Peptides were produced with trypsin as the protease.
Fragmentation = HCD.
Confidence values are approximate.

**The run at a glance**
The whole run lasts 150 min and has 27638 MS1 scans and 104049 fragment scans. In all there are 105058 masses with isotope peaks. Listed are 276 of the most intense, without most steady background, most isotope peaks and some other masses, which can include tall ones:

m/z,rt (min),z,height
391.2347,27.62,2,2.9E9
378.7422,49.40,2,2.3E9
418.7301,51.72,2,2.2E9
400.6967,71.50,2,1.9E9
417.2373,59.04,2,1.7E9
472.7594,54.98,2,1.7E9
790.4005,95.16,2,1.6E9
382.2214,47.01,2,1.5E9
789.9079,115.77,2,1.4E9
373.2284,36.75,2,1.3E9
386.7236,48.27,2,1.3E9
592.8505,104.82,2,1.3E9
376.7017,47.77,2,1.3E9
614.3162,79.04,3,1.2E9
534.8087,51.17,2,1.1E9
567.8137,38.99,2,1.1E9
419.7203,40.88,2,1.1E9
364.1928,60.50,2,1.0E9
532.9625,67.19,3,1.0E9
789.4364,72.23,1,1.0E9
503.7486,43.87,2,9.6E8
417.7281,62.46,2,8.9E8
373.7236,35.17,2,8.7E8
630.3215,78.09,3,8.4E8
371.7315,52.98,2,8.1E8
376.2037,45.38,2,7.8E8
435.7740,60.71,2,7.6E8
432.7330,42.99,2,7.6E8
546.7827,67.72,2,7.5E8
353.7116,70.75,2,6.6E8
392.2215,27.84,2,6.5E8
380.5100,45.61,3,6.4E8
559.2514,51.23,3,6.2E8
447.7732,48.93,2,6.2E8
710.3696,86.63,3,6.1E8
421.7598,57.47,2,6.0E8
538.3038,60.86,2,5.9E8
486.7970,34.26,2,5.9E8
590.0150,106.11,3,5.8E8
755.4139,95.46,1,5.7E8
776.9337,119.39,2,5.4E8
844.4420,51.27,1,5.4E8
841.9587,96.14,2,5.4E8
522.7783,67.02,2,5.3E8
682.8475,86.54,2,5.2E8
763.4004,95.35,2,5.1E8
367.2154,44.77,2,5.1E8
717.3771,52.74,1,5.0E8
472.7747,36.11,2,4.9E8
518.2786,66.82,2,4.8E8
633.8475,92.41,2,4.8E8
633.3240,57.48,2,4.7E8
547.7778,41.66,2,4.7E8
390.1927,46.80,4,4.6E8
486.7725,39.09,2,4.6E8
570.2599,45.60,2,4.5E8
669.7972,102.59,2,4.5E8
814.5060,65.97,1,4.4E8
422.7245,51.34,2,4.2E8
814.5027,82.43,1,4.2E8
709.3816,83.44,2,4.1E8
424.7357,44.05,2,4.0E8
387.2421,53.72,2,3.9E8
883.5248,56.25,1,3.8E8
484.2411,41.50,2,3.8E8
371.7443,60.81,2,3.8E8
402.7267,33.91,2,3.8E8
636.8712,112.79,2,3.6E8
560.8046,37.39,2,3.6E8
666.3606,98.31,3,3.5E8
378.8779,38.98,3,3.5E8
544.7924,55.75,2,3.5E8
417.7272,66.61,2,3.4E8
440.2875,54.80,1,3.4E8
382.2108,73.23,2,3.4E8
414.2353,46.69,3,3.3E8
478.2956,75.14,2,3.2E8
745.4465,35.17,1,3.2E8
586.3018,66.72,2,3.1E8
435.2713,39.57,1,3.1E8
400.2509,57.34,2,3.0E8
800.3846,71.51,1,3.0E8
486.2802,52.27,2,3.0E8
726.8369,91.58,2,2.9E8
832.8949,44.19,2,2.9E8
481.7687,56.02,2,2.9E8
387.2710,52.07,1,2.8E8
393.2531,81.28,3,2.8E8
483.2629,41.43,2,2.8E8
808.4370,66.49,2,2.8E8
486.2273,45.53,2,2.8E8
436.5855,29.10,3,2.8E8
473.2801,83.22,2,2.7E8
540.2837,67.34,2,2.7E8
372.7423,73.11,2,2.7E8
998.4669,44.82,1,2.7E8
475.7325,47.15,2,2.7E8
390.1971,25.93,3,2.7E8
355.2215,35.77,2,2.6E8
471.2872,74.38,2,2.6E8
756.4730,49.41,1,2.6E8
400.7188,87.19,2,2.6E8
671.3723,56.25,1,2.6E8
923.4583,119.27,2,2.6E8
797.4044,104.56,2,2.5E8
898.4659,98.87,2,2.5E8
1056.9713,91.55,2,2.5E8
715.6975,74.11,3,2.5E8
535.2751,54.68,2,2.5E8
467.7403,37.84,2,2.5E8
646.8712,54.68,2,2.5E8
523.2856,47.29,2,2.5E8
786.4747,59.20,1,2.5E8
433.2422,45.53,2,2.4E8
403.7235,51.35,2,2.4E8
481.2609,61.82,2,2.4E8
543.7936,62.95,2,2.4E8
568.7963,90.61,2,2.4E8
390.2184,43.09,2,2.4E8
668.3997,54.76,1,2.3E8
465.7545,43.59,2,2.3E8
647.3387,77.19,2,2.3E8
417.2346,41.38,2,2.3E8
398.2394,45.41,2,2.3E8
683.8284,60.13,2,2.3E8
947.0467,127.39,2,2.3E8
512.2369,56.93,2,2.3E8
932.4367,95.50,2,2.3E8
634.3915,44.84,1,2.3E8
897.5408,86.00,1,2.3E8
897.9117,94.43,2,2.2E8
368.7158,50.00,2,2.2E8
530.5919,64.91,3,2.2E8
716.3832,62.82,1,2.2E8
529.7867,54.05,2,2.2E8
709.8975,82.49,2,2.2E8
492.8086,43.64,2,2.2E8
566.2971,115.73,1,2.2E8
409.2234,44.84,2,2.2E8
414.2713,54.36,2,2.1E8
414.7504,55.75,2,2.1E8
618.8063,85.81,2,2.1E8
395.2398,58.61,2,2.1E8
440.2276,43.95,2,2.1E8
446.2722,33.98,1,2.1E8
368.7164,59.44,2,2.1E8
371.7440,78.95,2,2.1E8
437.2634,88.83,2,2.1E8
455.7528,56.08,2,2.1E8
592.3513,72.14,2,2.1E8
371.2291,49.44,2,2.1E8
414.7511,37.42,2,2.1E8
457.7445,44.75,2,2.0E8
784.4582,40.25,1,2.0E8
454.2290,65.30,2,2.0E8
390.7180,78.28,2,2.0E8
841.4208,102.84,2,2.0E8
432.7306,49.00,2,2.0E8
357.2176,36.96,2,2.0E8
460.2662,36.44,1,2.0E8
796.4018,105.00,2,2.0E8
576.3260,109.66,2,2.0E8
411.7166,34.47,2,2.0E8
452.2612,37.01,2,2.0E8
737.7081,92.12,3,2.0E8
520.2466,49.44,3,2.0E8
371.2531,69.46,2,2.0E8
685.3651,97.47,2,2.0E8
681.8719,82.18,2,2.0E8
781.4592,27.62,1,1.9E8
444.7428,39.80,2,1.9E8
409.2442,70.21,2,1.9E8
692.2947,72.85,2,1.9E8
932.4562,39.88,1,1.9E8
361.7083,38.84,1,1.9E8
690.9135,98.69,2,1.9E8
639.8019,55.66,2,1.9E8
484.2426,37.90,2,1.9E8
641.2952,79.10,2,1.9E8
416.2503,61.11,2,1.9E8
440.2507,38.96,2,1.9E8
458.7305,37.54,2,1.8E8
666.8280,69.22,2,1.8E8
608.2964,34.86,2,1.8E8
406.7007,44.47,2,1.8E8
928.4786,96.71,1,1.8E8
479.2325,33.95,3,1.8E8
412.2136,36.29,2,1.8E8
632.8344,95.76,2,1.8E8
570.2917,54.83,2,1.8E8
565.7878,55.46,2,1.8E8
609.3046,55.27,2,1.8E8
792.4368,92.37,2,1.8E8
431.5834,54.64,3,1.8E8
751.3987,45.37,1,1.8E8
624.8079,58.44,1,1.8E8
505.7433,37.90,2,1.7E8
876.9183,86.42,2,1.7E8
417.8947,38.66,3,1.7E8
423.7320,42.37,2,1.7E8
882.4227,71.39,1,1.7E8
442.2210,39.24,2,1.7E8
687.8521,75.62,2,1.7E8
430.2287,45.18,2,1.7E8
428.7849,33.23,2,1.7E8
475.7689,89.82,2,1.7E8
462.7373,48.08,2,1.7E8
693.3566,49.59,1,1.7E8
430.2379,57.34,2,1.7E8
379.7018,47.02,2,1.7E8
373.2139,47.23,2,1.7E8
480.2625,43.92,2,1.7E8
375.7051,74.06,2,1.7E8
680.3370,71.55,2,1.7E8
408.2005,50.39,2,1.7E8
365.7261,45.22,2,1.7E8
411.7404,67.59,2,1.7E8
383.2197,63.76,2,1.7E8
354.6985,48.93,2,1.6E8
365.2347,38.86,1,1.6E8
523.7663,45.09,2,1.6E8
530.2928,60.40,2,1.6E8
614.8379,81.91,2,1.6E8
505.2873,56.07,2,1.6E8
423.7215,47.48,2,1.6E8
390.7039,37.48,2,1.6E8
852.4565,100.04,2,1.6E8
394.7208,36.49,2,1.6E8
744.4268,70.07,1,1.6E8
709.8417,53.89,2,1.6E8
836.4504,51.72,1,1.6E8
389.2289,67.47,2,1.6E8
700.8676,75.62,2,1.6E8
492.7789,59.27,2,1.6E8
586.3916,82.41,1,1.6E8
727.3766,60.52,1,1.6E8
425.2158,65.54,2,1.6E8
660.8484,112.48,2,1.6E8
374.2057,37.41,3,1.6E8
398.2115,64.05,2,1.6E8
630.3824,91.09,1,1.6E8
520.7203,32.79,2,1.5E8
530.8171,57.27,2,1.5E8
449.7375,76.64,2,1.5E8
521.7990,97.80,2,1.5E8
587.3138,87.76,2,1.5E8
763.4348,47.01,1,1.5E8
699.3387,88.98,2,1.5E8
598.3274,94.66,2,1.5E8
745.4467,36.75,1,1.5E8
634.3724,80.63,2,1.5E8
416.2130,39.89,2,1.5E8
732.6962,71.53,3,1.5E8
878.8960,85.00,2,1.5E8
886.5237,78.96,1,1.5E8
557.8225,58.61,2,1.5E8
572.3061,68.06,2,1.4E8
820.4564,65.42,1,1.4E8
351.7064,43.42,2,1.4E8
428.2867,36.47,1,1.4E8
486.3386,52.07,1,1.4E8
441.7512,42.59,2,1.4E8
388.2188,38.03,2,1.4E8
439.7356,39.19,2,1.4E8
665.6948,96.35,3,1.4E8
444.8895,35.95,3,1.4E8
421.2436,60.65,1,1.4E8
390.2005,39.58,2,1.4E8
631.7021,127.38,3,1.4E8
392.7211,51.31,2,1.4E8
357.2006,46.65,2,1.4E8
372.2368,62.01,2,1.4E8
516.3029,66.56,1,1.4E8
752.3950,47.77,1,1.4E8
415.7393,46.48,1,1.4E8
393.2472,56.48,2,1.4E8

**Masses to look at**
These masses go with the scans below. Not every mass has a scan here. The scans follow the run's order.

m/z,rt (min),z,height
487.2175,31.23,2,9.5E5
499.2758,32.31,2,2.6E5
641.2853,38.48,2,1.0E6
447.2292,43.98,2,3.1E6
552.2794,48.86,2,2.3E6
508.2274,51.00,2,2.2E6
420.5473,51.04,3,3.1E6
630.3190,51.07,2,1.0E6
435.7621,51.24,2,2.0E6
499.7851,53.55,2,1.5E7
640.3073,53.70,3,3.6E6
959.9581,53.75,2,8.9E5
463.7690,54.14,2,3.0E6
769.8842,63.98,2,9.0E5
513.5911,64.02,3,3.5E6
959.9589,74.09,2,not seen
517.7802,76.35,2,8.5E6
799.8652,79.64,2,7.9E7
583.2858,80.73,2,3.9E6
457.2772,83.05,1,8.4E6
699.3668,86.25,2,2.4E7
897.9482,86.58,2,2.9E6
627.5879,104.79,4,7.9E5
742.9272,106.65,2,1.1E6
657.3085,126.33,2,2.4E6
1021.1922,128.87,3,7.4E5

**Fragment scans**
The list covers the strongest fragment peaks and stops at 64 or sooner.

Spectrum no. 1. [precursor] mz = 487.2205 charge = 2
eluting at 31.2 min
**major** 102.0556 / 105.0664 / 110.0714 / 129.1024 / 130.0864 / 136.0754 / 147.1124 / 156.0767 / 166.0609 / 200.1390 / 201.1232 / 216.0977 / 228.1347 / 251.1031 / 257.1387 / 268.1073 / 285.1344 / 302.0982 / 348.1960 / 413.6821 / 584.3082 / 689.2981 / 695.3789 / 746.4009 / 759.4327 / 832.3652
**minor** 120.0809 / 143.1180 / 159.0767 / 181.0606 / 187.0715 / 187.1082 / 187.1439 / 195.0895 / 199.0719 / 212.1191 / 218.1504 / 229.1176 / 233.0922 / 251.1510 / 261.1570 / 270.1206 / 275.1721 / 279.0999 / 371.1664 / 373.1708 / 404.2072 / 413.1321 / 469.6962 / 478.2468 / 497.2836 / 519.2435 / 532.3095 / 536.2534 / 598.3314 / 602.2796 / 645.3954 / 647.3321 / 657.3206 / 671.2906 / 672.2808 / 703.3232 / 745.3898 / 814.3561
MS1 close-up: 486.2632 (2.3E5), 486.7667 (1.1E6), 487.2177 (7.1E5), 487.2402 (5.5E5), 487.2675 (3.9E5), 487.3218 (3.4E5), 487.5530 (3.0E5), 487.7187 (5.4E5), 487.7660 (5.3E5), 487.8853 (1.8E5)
Plausible peptides: {"FHGGGFTNH": "firm, 99%"}
Peaks accounted for: {"110.0714": "imm(H)", "120.0809": "imm(F)", "156.0767": "y(1)", "257.1387": "a(2)", "270.1206": "y(2)", "285.1344": "b(2)", "371.1664": "y(3)", "413.6821": "y(8)²⁺", "671.2906": "y(7)-H2O", "689.2981": "y(7)"}

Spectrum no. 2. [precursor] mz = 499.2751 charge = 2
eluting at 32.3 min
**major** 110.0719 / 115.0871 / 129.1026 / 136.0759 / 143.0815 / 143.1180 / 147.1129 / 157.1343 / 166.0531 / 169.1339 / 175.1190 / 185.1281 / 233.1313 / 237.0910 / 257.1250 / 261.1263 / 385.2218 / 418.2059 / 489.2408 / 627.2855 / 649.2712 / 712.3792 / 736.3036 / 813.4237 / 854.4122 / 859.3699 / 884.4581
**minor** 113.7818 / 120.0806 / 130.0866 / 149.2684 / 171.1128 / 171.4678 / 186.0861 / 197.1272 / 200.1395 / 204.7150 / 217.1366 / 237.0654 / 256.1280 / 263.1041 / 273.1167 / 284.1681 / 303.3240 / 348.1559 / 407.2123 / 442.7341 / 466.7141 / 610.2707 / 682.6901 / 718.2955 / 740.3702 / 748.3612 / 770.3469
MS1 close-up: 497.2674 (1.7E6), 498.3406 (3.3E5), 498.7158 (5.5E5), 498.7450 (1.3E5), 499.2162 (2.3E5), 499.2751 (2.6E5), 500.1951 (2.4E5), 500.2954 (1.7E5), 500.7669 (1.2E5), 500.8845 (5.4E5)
Plausible peptides: {"IATNNVTHK": "firm, 99%"}
Peaks accounted for: {"110.0719": "imm(H)", "129.1026": "y(1)-H2O", "130.0866": "y(1)-NH3", "147.1129": "y(1)", "157.1343": "a(2)", "185.1281": "b(2)", "284.1681": "y(2)", "385.2218": "y(3)", "407.2123": "y(7)²⁺", "442.7341": "y(8)²⁺", "712.3792": "y(6)", "813.4237": "y(7)", "884.4581": "y(8)"}

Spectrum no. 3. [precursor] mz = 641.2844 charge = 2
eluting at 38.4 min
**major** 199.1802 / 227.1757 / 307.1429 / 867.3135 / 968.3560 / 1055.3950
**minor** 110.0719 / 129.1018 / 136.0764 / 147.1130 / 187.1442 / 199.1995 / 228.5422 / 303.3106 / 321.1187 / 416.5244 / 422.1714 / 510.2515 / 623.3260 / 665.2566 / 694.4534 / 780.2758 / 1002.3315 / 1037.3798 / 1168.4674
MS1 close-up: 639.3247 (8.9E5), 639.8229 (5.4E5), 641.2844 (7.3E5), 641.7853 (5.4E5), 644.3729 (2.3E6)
Plausible peptides: {"LLSTSDNEDC[Carbamidomethyl]K": "firm, 99%"}
Peaks accounted for: {"129.1018": "y(1)-H2O", "147.1130": "y(1)", "199.1802": "a(2)", "227.1757": "b(2)", "307.1429": "y(2)", "422.1714": "y(3)", "665.2566": "y(5)", "780.2758": "y(6)", "867.3135": "y(7)", "968.3560": "y(8)", "1037.3798": "y(9)-H2O", "1055.3950": "y(9)", "1168.4674": "y(10)"}

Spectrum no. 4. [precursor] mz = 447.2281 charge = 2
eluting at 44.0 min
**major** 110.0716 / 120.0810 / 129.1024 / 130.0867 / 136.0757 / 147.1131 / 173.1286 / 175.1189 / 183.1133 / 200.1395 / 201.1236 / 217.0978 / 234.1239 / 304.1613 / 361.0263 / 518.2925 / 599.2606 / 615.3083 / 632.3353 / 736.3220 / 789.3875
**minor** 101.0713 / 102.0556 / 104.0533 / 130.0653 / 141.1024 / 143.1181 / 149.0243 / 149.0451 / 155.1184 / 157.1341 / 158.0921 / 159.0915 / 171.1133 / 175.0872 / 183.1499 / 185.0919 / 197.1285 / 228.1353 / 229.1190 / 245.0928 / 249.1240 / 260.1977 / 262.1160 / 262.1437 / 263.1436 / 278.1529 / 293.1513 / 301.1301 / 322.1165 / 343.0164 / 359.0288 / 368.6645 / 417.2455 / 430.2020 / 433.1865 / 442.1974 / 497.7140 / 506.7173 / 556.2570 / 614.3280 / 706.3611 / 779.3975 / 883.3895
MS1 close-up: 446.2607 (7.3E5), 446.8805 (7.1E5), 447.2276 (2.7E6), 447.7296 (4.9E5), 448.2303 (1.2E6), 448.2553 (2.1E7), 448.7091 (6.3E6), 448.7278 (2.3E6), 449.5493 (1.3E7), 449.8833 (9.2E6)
Plausible peptides: {"NFNTIER": "firm, 99%"}
Peaks accounted for: {"102.0556": "imm(E)", "120.0810": "imm(F)", "158.0921": "y(1)-NH3", "175.1189": "y(1)", "234.1239": "a(2)", "245.0928": "b(2)-NH3", "262.1160": "b(2)", "304.1613": "y(2)", "417.2455": "y(3)", "518.2925": "y(4)", "614.3280": "y(5)-H2O", "615.3083": "y(5)-NH3", "632.3353": "y(5)", "779.3975": "y(6)"}

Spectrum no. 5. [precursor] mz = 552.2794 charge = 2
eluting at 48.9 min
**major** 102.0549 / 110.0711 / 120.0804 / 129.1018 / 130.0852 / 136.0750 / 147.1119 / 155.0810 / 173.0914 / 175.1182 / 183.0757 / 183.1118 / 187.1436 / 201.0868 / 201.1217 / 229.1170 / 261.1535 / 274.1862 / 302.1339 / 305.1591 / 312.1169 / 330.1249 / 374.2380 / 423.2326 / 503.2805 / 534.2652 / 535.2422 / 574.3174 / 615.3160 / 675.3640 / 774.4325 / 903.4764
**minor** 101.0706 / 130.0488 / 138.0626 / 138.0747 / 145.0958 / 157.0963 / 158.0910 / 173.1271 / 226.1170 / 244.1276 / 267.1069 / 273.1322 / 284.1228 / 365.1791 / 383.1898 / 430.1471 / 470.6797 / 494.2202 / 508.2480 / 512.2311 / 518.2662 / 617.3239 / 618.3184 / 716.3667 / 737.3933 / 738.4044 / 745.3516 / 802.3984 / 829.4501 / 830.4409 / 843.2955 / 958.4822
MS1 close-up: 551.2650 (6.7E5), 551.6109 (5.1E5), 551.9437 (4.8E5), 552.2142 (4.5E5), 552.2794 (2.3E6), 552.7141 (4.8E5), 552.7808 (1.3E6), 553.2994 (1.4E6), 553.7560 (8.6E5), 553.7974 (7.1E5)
Plausible peptides: {"EAEVTAELNK": "firm, 99%"}
Peaks accounted for: {"102.0549": "a(1)", "129.1018": "y(1)-H2O", "130.0852": "y(1)-NH3", "147.1119": "y(1)", "173.0914": "a(2)", "173.1271": "internal VT-CO", "183.0757": "b(2)-H2O", "183.1118": "internal VT-H2O", "201.0868": "b(2)", "201.1217": "internal VT", "229.1170": "internal EV", "244.1276": "y(2)-NH3", "261.1535": "y(2)", "302.1339": "a(3)", "312.1169": "b(3)-H2O", "330.1249": "b(3)", "374.2380": "y(3)", "503.2805": "y(4)", "512.2311": "b(5)-H2O", "574.3174": "y(5)", "675.3640": "y(6)", "774.4325": "y(7)", "903.4764": "y(8)"}

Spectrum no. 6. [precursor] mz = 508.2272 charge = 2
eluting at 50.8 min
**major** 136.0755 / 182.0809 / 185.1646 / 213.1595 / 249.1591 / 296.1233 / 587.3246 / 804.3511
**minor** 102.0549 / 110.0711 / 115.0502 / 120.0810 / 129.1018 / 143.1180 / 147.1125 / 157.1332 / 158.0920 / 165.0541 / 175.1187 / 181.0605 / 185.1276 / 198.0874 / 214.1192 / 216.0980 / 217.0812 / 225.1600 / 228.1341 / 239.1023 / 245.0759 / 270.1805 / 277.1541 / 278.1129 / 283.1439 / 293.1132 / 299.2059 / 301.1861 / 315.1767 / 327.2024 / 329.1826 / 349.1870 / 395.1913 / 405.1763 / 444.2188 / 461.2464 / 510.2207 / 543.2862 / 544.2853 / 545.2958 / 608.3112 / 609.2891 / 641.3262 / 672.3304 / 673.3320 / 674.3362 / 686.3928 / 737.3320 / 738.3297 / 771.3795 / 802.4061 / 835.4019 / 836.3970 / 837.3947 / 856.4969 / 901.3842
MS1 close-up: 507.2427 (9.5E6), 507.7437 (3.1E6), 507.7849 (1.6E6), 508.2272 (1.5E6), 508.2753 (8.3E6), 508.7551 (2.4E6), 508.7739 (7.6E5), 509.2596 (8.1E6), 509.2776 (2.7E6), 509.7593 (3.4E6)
Plausible peptides: {"DEYFAQSR": "firm, 98%"}
Peaks accounted for: {"102.0549": "imm(E)", "120.0810": "imm(F)", "136.0755": "imm(Y)", "158.0920": "y(1)-NH3", "175.1187": "y(1)", "217.0812": "a(2)", "245.0759": "b(2)", "444.2188": "y(4)-NH3", "461.2464": "y(4)", "608.3112": "y(5)", "771.3795": "y(6)"}
Apparently also in the isolation window: ASGLVGNQLR/2 at m/z 507.79, with b(3) 216.0980, b(4) 329.1826, y(5) 587.3246, y(6) 686.3928, y(8) 856.4969

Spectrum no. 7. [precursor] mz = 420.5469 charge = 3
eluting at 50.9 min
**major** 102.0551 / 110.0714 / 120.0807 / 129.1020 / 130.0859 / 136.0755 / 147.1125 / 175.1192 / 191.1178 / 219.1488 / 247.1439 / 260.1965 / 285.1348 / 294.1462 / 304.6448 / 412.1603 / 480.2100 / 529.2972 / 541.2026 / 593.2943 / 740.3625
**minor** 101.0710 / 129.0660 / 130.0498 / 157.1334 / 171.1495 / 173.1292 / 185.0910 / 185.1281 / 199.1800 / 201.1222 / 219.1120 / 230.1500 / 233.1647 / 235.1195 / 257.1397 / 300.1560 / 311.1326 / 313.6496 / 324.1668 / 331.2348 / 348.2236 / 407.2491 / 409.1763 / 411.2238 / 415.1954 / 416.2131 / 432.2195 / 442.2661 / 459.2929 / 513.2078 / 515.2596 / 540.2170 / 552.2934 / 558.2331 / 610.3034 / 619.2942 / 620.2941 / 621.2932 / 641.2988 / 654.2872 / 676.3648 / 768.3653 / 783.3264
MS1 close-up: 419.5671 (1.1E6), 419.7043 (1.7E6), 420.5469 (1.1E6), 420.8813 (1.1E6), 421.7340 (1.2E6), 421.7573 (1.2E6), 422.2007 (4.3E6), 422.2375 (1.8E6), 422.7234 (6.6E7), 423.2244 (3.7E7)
Plausible peptides: {"EYHEIEQAIK": "good, 90%"}
Peaks accounted for: {"101.0710": "imm(Q)", "102.0551": "a(1)", "110.0714": "imm(H)", "129.1020": "y(1)-H2O", "130.0859": "y(1)-NH3", "136.0755": "imm(Y)", "147.1125": "y(1)", "230.1500": "y(4)²⁺", "260.1965": "y(2)", "331.2348": "y(3)", "412.1603": "b(3)-H2O", "442.2661": "y(4)-NH3", "459.2929": "y(4)", "541.2026": "b(4)-H2O", "654.2872": "b(5)-H2O", "783.3264": "b(6)-H2O"}

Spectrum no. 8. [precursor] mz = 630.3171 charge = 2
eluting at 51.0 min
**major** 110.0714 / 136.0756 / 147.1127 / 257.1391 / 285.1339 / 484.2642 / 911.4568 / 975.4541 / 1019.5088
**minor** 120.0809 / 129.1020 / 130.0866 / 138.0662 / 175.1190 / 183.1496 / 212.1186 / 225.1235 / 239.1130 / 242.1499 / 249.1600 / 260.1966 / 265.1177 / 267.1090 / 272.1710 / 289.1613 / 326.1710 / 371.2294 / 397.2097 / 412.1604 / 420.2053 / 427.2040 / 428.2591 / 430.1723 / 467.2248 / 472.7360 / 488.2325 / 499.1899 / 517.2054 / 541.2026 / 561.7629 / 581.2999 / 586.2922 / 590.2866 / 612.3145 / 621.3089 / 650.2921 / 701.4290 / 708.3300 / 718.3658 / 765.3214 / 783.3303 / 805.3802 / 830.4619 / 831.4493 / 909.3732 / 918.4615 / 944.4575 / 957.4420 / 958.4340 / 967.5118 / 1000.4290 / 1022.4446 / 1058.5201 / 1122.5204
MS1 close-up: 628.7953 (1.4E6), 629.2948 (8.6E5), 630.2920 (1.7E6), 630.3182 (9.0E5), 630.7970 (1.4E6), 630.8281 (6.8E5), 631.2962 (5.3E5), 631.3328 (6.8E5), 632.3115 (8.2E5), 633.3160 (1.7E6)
Plausible peptides: {"EYHEIEQAIK": "firm, 99%"}
Peaks accounted for: {"110.0714": "imm(H)", "129.1020": "y(1)-H2O", "130.0866": "y(1)-NH3", "136.0756": "imm(Y)", "147.1127": "y(1)", "260.1966": "y(2)", "265.1177": "a(2)", "412.1604": "b(3)-H2O", "430.1723": "b(3)", "484.2642": "y(8)²⁺", "541.2026": "b(4)-H2O", "621.3089": "precursor-H2O²⁺", "783.3303": "b(6)-H2O", "830.4619": "y(7)", "967.5118": "y(8)", "1000.4290": "b(8)"}
Apparently also in the isolation window: LQTLSQDVNSR/2 at m/z 630.83, with y(1) 175.1190, b(2) 242.1499, y(5) 590.2866, y(7) 805.3802, y(8) 918.4615, y(9) 1019.5088

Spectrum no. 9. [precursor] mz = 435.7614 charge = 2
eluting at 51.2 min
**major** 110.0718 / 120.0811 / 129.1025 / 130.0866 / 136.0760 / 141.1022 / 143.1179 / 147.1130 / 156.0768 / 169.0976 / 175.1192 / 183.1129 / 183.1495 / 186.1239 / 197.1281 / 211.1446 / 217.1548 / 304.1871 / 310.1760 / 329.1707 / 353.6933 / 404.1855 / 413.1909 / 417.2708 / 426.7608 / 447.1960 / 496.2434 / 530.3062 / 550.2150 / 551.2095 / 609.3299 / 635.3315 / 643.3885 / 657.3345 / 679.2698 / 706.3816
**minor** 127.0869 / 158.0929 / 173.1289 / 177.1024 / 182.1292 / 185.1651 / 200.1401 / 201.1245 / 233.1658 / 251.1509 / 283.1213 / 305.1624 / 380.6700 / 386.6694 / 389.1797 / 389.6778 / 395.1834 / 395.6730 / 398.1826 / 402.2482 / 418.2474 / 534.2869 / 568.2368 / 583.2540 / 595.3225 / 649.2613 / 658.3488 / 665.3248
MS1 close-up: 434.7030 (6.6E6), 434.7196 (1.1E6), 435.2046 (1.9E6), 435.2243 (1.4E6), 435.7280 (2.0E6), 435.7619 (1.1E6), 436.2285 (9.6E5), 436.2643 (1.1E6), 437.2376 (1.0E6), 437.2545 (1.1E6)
Plausible peptides: {"QVLQLNR": "fair, 65%"}
Peaks accounted for: {"158.0929": "y(1)-NH3", "175.1192": "y(1)", "200.1401": "a(2)", "402.2482": "y(3)", "426.7608": "precursor-H2O²⁺", "530.3062": "y(4)", "643.3885": "y(5)"}

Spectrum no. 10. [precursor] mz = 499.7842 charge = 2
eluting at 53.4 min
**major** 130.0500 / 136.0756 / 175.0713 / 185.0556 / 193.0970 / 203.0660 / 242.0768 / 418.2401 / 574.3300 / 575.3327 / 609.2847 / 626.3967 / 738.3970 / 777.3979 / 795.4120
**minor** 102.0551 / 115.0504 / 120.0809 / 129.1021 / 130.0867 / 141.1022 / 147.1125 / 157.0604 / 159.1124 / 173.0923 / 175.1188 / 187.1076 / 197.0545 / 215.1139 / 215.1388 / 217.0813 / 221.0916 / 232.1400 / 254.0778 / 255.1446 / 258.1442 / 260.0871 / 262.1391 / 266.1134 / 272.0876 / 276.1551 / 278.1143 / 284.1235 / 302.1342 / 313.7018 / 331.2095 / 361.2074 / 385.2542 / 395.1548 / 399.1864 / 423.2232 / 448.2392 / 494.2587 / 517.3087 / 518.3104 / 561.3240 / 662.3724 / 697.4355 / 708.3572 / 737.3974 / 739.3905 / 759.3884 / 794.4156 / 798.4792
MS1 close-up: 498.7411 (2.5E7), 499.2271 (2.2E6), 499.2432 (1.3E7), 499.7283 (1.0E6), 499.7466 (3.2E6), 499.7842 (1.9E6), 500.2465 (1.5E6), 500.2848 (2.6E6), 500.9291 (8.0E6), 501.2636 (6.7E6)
Plausible peptides: {"EATAPLIQR": "good, 90%"}
Peaks accounted for: {"102.0551": "a(1)", "173.0923": "a(2)", "175.1188": "y(1)", "284.1235": "b(3)-H2O", "302.1342": "b(3)", "313.7018": "y(5)²⁺", "626.3967": "y(5)", "697.4355": "y(6)", "798.4792": "y(7)"}
Apparently also in the isolation window: DSSVDAFEK/2 at m/z 499.23, with y(1) 147.1125, b(2) 203.0660, y(2) 276.1551, y(3) 423.2232, y(4) 494.2587, y(5) 609.2847, y(6) 708.3572

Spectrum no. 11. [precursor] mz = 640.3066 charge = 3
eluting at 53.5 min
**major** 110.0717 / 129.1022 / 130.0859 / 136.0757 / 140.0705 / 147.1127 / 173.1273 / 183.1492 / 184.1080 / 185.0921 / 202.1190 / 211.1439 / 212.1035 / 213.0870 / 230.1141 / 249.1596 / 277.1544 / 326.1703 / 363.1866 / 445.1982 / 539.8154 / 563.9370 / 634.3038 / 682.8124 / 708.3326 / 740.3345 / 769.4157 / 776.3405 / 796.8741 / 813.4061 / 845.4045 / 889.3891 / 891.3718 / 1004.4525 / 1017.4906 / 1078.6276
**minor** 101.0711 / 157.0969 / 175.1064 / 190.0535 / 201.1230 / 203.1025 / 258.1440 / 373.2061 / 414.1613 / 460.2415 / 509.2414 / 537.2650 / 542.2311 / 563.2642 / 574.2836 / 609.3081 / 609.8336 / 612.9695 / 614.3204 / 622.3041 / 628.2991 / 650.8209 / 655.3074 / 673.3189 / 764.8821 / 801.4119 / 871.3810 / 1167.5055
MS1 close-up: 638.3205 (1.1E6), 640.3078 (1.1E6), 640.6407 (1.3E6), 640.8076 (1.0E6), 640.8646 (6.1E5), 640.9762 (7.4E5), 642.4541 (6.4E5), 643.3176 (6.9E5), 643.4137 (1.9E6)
Plausible peptides: {"QTPIDM[Oxidation]SLKPNDAESEK": "firm, 99%"}
Peaks accounted for: {"101.0711": "a(1)", "129.1022": "y(1)-H2O", "130.0859": "y(1)-NH3", "147.1127": "y(1)", "202.1190": "a(2)", "212.1035": "b(2)-H2O", "213.0870": "b(2)-NH3", "230.1141": "b(2)", "258.1440": "y(2)-H2O", "326.1703": "internal PID", "363.1866": "y(3)", "445.1982": "y(8)²⁺", "509.2414": "y(9)²⁺", "537.2650": "b(5)-H2O", "563.2642": "y(5)", "563.9370": "y(15)³⁺", "609.3081": "y(11)²⁺", "634.3038": "precursor-H2O³⁺", "650.8209": "y(12)-CH4SO²⁺", "673.3189": "internal PIDM[Oxidation]SL", "682.8124": "y(12)²⁺", "708.3326": "y(13)-CH4SO²⁺", "740.3345": "y(13)²⁺", "764.8821": "y(14)-CH4SO²⁺", "796.8741": "y(14)²⁺", "813.4061": "y(15)-CH4SO²⁺", "845.4045": "y(15)²⁺", "871.3810": "y(8)-H2O", "889.3891": "y(8)", "1017.4906": "y(9)"}

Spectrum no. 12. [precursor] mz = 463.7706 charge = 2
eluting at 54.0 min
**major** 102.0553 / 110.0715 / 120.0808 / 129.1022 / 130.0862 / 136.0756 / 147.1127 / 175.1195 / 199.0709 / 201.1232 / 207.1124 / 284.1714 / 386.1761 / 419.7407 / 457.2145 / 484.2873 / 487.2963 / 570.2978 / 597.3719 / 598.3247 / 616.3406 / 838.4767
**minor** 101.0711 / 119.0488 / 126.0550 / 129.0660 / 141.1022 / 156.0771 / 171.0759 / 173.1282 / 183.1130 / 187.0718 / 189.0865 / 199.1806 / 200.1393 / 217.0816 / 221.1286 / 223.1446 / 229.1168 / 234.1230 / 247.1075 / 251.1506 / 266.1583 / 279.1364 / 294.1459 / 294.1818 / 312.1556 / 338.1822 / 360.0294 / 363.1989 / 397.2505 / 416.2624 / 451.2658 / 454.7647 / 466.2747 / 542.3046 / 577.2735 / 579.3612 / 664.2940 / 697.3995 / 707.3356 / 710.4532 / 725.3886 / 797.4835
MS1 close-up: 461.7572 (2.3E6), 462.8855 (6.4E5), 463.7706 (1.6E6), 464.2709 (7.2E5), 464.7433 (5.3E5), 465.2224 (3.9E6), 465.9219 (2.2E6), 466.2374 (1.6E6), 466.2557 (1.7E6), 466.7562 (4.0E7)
Plausible peptides: {"ESLLSLHK": "firm, 99%"}
Peaks accounted for: {"102.0553": "a(1)", "110.0715": "imm(H)", "129.1022": "y(1)-H2O", "130.0862": "y(1)-NH3", "147.1127": "y(1)", "189.0865": "a(2)", "199.0709": "b(2)-H2O", "217.0816": "b(2)", "266.1583": "y(2)-H2O", "284.1714": "y(2)", "312.1556": "b(3)-H2O", "338.1822": "internal SLH", "451.2658": "internal LSLH", "454.7647": "precursor-H2O²⁺", "466.2747": "y(4)-H2O", "484.2873": "y(4)", "579.3612": "y(5)-H2O", "597.3719": "y(5)", "710.4532": "y(6)", "797.4835": "y(7)"}

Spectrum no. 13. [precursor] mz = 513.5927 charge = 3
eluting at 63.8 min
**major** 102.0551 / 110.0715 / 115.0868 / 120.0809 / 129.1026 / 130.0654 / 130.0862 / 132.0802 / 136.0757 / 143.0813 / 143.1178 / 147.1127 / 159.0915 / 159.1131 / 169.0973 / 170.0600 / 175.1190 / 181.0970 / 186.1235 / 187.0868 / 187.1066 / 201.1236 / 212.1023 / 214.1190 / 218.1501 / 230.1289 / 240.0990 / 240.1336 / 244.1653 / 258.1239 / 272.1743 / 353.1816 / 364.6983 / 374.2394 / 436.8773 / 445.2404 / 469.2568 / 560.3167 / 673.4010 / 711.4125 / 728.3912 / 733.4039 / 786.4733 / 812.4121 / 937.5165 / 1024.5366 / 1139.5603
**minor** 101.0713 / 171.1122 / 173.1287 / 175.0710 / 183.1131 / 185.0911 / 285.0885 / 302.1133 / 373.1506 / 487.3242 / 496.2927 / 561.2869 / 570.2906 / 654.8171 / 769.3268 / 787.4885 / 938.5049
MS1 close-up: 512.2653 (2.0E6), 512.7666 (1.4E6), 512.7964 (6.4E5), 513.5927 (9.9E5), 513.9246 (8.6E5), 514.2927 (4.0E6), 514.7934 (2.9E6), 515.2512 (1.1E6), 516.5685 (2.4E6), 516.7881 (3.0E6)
Plausible peptides: {"AAAWDSPESHIGVAK": "firm, 99%"}
Peaks accounted for: {"102.0551": "imm(E)", "110.0715": "imm(H)", "115.0868": "a(2)", "129.1026": "y(1)-H2O", "130.0862": "y(1)-NH3", "143.0813": "b(2)", "143.1178": "internal IG-CO", "147.1127": "y(1)", "159.0915": "imm(W)", "159.1131": "y(3)²⁺", "171.1122": "internal IG", "185.0911": "internal SP", "186.1235": "a(3)", "201.1236": "y(2)-NH3", "214.1190": "b(3)", "218.1501": "y(2)", "230.1289": "internal AW-CO", "244.1653": "y(5)²⁺", "258.1239": "internal AW", "302.1133": "internal WD", "373.1506": "internal AWD", "374.2394": "y(4)", "469.2568": "y(9)²⁺", "487.3242": "y(5)", "561.2869": "y(11)-H2O²⁺", "570.2906": "y(11)²⁺", "654.8171": "y(12)-NH3²⁺", "711.4125": "y(7)", "937.5165": "y(9)", "1024.5366": "y(10)", "1139.5603": "y(11)"}

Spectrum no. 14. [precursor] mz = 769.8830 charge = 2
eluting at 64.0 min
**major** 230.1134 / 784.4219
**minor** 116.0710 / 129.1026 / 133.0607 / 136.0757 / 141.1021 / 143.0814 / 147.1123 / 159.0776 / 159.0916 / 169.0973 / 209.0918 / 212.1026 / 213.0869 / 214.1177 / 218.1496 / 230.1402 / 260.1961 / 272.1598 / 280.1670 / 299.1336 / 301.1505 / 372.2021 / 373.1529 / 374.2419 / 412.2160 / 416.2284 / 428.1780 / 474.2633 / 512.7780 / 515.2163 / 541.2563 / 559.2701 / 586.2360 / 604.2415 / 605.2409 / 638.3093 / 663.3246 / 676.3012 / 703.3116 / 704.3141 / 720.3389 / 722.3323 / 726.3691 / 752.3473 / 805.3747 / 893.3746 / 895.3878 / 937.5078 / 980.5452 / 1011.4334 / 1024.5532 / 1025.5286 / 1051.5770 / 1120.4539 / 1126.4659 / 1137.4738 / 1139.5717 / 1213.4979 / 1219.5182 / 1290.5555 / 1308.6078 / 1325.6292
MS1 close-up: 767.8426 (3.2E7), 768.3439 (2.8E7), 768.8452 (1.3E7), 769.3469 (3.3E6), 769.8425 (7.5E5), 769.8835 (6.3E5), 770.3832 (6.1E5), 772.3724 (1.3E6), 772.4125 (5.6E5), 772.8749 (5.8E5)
The same neutral mass as scan 13, in a different charge state and at about the same time. Recurring here: scan 13's b(2), b(3), y(1), y(2), y(4), y(9), y(10) and y(11).
Plausible peptides: {"AAAWDSPESHIGVAK": "firm, 99%"}
Peaks accounted for: {"129.1026": "y(1)-H2O", "143.0814": "b(2)", "147.1123": "y(1)", "159.0916": "imm(W)", "214.1177": "b(3)", "218.1496": "y(2)", "374.2419": "y(4)", "412.2160": "y(8)-NH3²⁺", "512.7780": "y(10)²⁺", "515.2163": "b(5)", "663.3246": "y(12)²⁺", "937.5078": "y(9)", "1024.5532": "y(10)", "1139.5717": "y(11)", "1308.6078": "y(12)-NH3", "1325.6292": "y(12)"}

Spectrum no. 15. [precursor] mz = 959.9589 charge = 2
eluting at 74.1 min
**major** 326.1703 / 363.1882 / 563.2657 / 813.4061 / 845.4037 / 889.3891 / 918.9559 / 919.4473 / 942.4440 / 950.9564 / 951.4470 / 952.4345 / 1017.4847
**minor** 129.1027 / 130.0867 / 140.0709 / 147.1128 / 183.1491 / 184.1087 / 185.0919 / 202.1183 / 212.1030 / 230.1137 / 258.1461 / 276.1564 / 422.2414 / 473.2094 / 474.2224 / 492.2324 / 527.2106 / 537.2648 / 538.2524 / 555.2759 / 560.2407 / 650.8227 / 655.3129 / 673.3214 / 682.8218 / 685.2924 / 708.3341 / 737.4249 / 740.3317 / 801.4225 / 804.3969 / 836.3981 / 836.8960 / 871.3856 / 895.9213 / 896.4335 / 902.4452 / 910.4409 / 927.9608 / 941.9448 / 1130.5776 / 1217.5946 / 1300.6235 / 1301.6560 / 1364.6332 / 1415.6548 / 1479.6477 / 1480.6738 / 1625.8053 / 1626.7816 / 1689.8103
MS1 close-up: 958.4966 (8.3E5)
The same neutral mass as scan 11, at another charge, but 21 min later. Shared peaks include scan 11's y(1), y(3), y(5), y(8), y(9), y(12)²⁺, y(13)²⁺ and y(15)²⁺.
Plausible peptides: {"QTPIDM[Oxidation]SLKPNDAESEK": "firm, 99%"}
Peaks accounted for: {"129.1027": "y(1)-H2O", "130.0867": "y(1)-NH3", "147.1128": "y(1)", "202.1183": "a(2)", "212.1030": "b(2)-H2O", "230.1137": "b(2)", "258.1461": "y(2)-H2O", "276.1564": "y(2)", "326.1703": "internal PID", "363.1882": "y(3)", "422.2414": "b(4)-H2O", "473.2094": "internal PIDM[Oxidation]", "474.2224": "y(4)-H2O", "492.2324": "y(4)", "527.2106": "internal PNDAE", "537.2648": "b(5)-H2O", "538.2524": "b(5)-NH3", "555.2759": "b(5)", "560.2407": "internal PIDM[Oxidation]S", "563.2657": "y(5)", "650.8227": "y(12)-CH4SO²⁺", "673.3214": "internal PIDM[Oxidation]SL", "682.8218": "y(12)²⁺", "685.2924": "b(6)-NH3", "708.3341": "y(13)-CH4SO²⁺", "740.3317": "y(13)²⁺", "813.4061": "y(15)-CH4SO²⁺", "836.3981": "y(15)-H2O²⁺", "836.8960": "y(15)-NH3²⁺", "845.4037": "y(15)²⁺", "871.3856": "y(8)-H2O", "889.3891": "y(8)", "895.9213": "y(16)²⁺", "927.9608": "precursor-CH4SO²⁺", "950.9564": "precursor-H2O²⁺", "951.4470": "precursor-NH3²⁺", "1017.4847": "y(9)", "1130.5776": "y(10)", "1217.5946": "y(11)", "1364.6332": "y(12)", "1479.6477": "y(13)", "1625.8053": "y(15)-CH4SO", "1689.8103": "y(15)"}

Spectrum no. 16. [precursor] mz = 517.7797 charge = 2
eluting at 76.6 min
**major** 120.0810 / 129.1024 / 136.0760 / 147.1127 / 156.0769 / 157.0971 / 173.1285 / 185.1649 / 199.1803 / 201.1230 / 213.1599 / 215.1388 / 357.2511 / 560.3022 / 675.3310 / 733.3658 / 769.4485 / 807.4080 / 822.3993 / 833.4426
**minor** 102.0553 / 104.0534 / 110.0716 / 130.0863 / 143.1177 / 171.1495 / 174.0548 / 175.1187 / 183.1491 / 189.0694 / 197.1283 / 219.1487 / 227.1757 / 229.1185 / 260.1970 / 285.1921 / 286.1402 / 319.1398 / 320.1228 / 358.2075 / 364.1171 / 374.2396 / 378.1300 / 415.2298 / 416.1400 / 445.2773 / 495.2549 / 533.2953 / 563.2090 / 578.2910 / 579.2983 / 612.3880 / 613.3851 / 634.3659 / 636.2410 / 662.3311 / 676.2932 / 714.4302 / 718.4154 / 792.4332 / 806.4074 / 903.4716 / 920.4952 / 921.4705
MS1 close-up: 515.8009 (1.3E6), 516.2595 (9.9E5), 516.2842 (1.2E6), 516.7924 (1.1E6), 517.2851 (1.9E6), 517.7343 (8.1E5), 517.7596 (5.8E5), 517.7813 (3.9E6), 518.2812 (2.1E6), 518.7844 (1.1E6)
Plausible peptides: {"LVFDDANIK": "firm, 99%"}
Peaks accounted for: {"120.0810": "imm(F)", "129.1024": "y(1)-H2O", "130.0863": "y(1)-NH3", "147.1127": "y(1)", "185.1649": "a(2)", "213.1599": "b(2)", "260.1970": "y(2)", "374.2396": "y(3)", "378.1300": "internal FDD", "416.1400": "internal DDAN", "445.2773": "y(4)", "560.3022": "y(5)", "675.3310": "y(6)", "822.3993": "y(7)", "921.4705": "y(8)"}

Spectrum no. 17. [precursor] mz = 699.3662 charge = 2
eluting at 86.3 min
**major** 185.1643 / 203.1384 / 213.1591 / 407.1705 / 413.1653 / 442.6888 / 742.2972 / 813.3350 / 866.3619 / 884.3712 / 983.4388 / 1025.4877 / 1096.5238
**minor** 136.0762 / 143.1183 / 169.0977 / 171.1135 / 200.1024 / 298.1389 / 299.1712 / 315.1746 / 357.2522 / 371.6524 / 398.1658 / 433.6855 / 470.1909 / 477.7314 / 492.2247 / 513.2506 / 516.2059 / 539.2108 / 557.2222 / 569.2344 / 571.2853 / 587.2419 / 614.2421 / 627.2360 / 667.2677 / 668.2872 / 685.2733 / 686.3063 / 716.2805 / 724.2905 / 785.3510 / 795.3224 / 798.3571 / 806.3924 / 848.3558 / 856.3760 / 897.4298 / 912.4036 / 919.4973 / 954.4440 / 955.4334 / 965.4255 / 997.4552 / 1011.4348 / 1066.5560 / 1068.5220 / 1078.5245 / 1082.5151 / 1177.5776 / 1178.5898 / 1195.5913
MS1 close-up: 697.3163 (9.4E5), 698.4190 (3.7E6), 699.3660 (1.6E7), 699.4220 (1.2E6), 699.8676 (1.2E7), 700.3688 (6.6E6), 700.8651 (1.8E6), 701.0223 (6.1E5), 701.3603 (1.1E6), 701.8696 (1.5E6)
Plausible peptides: {"IVPAEDGSGAGAAVIA": "good, 85%"}
Peaks accounted for: {"185.1643": "a(2)", "200.1024": "internal AGA", "203.1384": "y(2)", "213.1591": "b(2)", "298.1389": "internal PAE", "299.1712": "internal GAAV", "413.1653": "internal PAED", "557.2222": "internal PAEDGS", "897.4298": "b(10)", "954.4440": "b(11)", "1025.4877": "b(12)", "1068.5220": "a(13)", "1096.5238": "b(13)", "1177.5776": "b(14)-H2O", "1178.5898": "b(14)-H2O 13C", "1195.5913": "b(14)"}

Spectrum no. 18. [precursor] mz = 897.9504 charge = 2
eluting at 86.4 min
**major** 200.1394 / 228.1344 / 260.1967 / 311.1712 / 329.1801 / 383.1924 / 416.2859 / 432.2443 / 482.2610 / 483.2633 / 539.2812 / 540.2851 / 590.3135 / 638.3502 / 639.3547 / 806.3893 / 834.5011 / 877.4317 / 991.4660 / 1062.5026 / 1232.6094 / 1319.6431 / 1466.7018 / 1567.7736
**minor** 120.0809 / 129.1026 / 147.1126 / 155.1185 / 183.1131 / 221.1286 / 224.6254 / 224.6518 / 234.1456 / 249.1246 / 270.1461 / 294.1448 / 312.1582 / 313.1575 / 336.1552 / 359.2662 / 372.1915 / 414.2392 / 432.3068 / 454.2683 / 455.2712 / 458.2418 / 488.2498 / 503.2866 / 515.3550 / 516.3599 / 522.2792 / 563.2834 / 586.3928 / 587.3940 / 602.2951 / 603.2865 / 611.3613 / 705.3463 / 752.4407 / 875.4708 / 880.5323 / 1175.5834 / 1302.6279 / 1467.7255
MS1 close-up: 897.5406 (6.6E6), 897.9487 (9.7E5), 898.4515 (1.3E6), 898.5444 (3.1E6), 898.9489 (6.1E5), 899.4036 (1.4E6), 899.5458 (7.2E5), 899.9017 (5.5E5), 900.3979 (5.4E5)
Plausible peptides: {"NITFSGLANATDSAPTSK": "firm, 99%"}
Peaks accounted for: {"120.0809": "imm(F)", "129.1026": "y(1)-H2O", "147.1126": "y(1)", "200.1394": "a(2)", "221.1286": "internal TF-CO", "228.1344": "b(2)", "234.1456": "y(2)", "249.1246": "internal TF", "270.1461": "internal APT", "311.1712": "b(3)-H2O", "312.1582": "b(3)-NH3", "329.1801": "b(3)", "336.1552": "internal TFS", "414.2392": "y(4)-H2O", "432.2443": "y(4)", "458.2418": "b(4)-H2O", "503.2866": "y(5)", "563.2834": "b(5)", "590.3135": "y(6)", "602.2951": "b(6)-H2O", "603.2865": "b(6)-NH3", "705.3463": "y(7)", "806.3893": "y(8)", "877.4317": "y(9)", "991.4660": "y(10)", "1062.5026": "y(11)", "1175.5834": "y(12)", "1232.6094": "y(13)", "1302.6279": "y(14)-NH3", "1319.6431": "y(14)", "1466.7018": "y(15)", "1567.7736": "y(16)"}

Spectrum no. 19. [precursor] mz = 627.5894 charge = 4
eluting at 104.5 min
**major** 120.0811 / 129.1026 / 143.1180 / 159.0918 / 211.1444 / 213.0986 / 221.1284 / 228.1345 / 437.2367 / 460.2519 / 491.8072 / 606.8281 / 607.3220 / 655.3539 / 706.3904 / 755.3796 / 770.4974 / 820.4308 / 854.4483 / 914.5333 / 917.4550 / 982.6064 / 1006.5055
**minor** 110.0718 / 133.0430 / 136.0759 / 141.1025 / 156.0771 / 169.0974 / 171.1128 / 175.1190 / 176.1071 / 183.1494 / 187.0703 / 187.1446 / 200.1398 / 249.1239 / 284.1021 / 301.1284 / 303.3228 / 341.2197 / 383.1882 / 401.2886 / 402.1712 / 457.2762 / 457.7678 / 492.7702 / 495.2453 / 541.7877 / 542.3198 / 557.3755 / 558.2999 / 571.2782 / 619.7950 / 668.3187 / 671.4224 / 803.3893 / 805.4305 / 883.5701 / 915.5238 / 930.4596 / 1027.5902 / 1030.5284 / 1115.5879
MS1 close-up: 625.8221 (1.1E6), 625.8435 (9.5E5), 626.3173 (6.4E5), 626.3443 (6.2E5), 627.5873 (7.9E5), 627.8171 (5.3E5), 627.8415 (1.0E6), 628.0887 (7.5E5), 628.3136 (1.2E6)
Plausible peptides: {"VKPEGVFC[Carbamidomethyl]IPAPPPNVTGALHIGH": "good, 90%"}
Peaks accounted for: {"110.0718": "imm(H)", "120.0811": "imm(F)", "133.0430": "imm(C(cam))", "156.0771": "y(1)", "211.1444": "b(2)-NH3", "213.0986": "y(2)", "437.2367": "y(13)³⁺", "460.2519": "internal PAPPP", "558.2999": "y(11)²⁺", "606.8281": "y(12)²⁺", "655.3539": "y(13)²⁺", "805.4305": "y(8)", "917.4550": "b(8)", "1030.5284": "b(9)", "1115.5879": "y(11)"}

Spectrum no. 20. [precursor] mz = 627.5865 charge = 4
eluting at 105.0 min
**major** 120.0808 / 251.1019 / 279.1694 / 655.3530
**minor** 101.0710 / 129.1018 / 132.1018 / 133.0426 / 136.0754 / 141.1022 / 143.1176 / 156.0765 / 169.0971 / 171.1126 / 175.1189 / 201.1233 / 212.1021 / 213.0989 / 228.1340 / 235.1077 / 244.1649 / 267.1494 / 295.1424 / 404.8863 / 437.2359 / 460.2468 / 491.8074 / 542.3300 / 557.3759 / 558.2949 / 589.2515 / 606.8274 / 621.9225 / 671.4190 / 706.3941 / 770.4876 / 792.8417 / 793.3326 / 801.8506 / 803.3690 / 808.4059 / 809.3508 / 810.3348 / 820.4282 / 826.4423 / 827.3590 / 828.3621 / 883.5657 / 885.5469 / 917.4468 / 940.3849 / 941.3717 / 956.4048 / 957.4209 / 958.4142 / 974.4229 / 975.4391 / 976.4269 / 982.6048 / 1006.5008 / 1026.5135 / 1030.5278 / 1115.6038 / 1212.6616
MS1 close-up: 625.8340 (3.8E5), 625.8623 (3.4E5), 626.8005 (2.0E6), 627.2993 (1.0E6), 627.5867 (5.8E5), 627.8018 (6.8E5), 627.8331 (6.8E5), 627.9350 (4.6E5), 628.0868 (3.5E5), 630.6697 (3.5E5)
Same precursor as scan 19. Recurring here: that scan's b(9), y(1), y(2), y(11), y(11)²⁺, y(12)²⁺, y(13)²⁺ and y(13)³⁺.
Plausible peptides: {"VKPEGVFC[Carbamidomethyl]IPAPPPNVTGALHIGH": "fair, 80%"}
Peaks accounted for: {"120.0808": "imm(F)", "133.0426": "imm(C(cam))", "156.0765": "y(1)", "213.0989": "y(2)", "404.8863": "y(12)³⁺", "437.2359": "y(13)³⁺", "558.2949": "y(11)²⁺", "606.8274": "y(12)²⁺", "655.3530": "y(13)²⁺", "917.4468": "b(8)", "1030.5278": "b(9)", "1115.6038": "y(11)", "1212.6616": "y(12)"}

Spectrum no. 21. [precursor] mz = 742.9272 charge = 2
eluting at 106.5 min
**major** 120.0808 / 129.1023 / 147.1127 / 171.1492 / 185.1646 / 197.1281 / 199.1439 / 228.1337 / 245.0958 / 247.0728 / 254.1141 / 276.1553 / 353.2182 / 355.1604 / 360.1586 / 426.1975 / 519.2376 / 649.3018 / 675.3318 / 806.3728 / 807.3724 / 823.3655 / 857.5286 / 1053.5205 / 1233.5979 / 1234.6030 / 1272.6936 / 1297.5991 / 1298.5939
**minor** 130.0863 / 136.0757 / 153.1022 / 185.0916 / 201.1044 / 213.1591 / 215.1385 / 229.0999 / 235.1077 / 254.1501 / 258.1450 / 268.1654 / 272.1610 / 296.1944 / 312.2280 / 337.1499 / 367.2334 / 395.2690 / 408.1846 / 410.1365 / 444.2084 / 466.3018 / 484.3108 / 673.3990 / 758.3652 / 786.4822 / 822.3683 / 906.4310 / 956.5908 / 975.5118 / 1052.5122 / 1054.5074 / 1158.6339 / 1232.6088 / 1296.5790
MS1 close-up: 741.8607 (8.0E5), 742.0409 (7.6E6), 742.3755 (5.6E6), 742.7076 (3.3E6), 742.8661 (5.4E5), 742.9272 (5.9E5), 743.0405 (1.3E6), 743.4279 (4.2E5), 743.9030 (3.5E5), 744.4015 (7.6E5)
Plausible peptides: {"VLNSDVAINALLSR": "good, 90%"}
Peaks accounted for: {"185.1646": "a(2)", "213.1591": "b(2)", "673.3990": "y(6)", "786.4822": "y(7)", "857.5286": "y(8)", "956.5908": "y(9)", "1158.6339": "y(11)", "1272.6936": "y(12)"}

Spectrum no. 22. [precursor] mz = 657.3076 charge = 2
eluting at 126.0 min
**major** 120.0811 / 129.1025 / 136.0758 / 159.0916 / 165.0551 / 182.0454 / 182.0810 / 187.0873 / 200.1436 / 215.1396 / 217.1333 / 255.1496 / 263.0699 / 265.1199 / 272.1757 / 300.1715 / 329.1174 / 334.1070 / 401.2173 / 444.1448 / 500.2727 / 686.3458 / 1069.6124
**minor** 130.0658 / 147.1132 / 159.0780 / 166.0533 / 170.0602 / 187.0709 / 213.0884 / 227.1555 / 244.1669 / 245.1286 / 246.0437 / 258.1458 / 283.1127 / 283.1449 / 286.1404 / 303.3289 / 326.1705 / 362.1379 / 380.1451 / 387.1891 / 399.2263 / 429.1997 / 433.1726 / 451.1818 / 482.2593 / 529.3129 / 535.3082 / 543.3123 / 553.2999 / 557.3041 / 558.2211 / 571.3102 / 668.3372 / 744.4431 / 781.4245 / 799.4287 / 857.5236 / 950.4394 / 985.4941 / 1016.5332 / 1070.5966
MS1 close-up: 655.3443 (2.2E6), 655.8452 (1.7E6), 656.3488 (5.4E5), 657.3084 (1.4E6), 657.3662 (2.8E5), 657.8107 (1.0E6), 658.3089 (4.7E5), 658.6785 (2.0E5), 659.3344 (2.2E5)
Plausible peptides: {"WLTGVELADM[Oxidation]Y": "firm, 99%"}
Peaks accounted for: {"136.0758": "imm(Y)", "159.0916": "imm(W)", "182.0810": "y(1)", "258.1458": "internal TGV", "265.1199": "y(2)-CH4SO", "272.1757": "a(2)", "286.1404": "internal GVE", "300.1715": "b(2)", "329.1174": "y(2)", "334.1070": "internal ADM[Oxidation]", "380.1451": "y(3)-CH4SO", "387.1891": "internal TGVE", "401.2173": "b(3)", "429.1997": "internal ELAD", "444.1448": "y(3)", "451.1818": "y(4)-CH4SO", "529.3129": "a(5)", "557.3041": "b(5)", "668.3372": "b(6)-H2O", "686.3458": "b(6)", "781.4245": "b(7)-H2O", "799.4287": "b(7)", "950.4394": "y(9)-CH4SO", "985.4941": "b(9)"}

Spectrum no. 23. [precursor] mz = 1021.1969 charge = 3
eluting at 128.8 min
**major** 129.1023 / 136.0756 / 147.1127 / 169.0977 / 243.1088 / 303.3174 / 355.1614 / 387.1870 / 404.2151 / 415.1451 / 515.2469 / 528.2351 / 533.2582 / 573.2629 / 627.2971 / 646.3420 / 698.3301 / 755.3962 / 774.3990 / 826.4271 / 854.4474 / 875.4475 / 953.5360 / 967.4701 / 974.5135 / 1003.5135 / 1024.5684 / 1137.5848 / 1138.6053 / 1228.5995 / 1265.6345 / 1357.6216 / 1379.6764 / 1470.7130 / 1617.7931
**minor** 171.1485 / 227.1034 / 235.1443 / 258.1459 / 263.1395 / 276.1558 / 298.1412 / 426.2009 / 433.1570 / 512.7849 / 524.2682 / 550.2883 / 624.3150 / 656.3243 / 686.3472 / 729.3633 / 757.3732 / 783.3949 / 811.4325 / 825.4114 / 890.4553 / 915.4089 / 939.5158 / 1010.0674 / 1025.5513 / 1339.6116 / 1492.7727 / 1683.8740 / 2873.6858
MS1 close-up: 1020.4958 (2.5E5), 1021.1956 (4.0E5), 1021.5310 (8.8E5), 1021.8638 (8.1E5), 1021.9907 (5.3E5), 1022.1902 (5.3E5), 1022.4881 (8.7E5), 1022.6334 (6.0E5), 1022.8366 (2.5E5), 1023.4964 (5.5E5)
Plausible peptides: {"VVKPDSDIVALSSEEINQYVTQIEQEK": "firm, 99%"}
Peaks accounted for: {"129.1023": "y(1)-H2O", "136.0756": "imm(Y)", "147.1127": "y(1)", "171.1485": "a(2)", "235.1443": "internal YV-CO", "243.1088": "internal NQ", "258.1459": "y(2)-H2O", "263.1395": "internal YV", "276.1558": "y(2)", "387.1870": "y(3)-NH3", "404.2151": "y(3)", "415.1451": "internal PDSD", "433.1570": "internal SSEE", "512.7849": "b(10)²⁺", "515.2469": "y(4)-H2O", "533.2582": "y(4)", "624.3150": "y(10)-H2O²⁺", "627.2971": "internal PDSDIV", "646.3420": "y(5)", "757.3732": "y(6)-NH3", "774.3990": "y(6)", "875.4475": "y(7)", "890.4553": "b(17)-NH3²⁺", "953.5360": "b(9)", "974.5135": "y(8)", "1024.5684": "b(10)", "1137.5848": "y(9)", "1265.6345": "y(10)", "1379.6764": "y(11)", "1492.7727": "y(12)"}

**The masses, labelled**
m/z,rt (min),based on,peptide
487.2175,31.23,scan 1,FHGGGFTNH
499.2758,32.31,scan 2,IATNNVTHK
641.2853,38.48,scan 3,LLSTSDNEDC[Carbamidomethyl]K
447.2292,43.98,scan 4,NFNTIER
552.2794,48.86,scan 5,EAEVTAELNK
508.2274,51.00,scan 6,DEYFAQSR
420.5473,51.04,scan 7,EYHEIEQAIK
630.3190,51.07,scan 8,EYHEIEQAIK
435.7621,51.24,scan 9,QVLQLNR (uncertain)
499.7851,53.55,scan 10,EATAPLIQR
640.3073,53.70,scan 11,QTPIDM[Oxidation]SLKPNDAESEK
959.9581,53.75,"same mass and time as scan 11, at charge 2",QTPIDM[Oxidation]SLKPNDAESEK
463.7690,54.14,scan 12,ESLLSLHK
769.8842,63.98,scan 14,AAAWDSPESHIGVAK
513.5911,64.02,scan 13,AAAWDSPESHIGVAK
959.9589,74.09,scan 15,QTPIDM[Oxidation]SLKPNDAESEK
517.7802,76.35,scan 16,LVFDDANIK
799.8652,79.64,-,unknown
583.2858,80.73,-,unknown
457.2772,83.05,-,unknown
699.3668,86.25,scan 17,IVPAEDGSGAGAAVIA
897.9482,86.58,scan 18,NITFSGLANATDSAPTSK
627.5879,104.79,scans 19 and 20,VKPEGVFC[Carbamidomethyl]IPAPPPNVTGALHIGH
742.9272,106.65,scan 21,VLNSDVAINALLSR
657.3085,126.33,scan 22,WLTGVELADM[Oxidation]Y
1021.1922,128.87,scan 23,VVKPDSDIVALSSEEINQYVTQIEQEK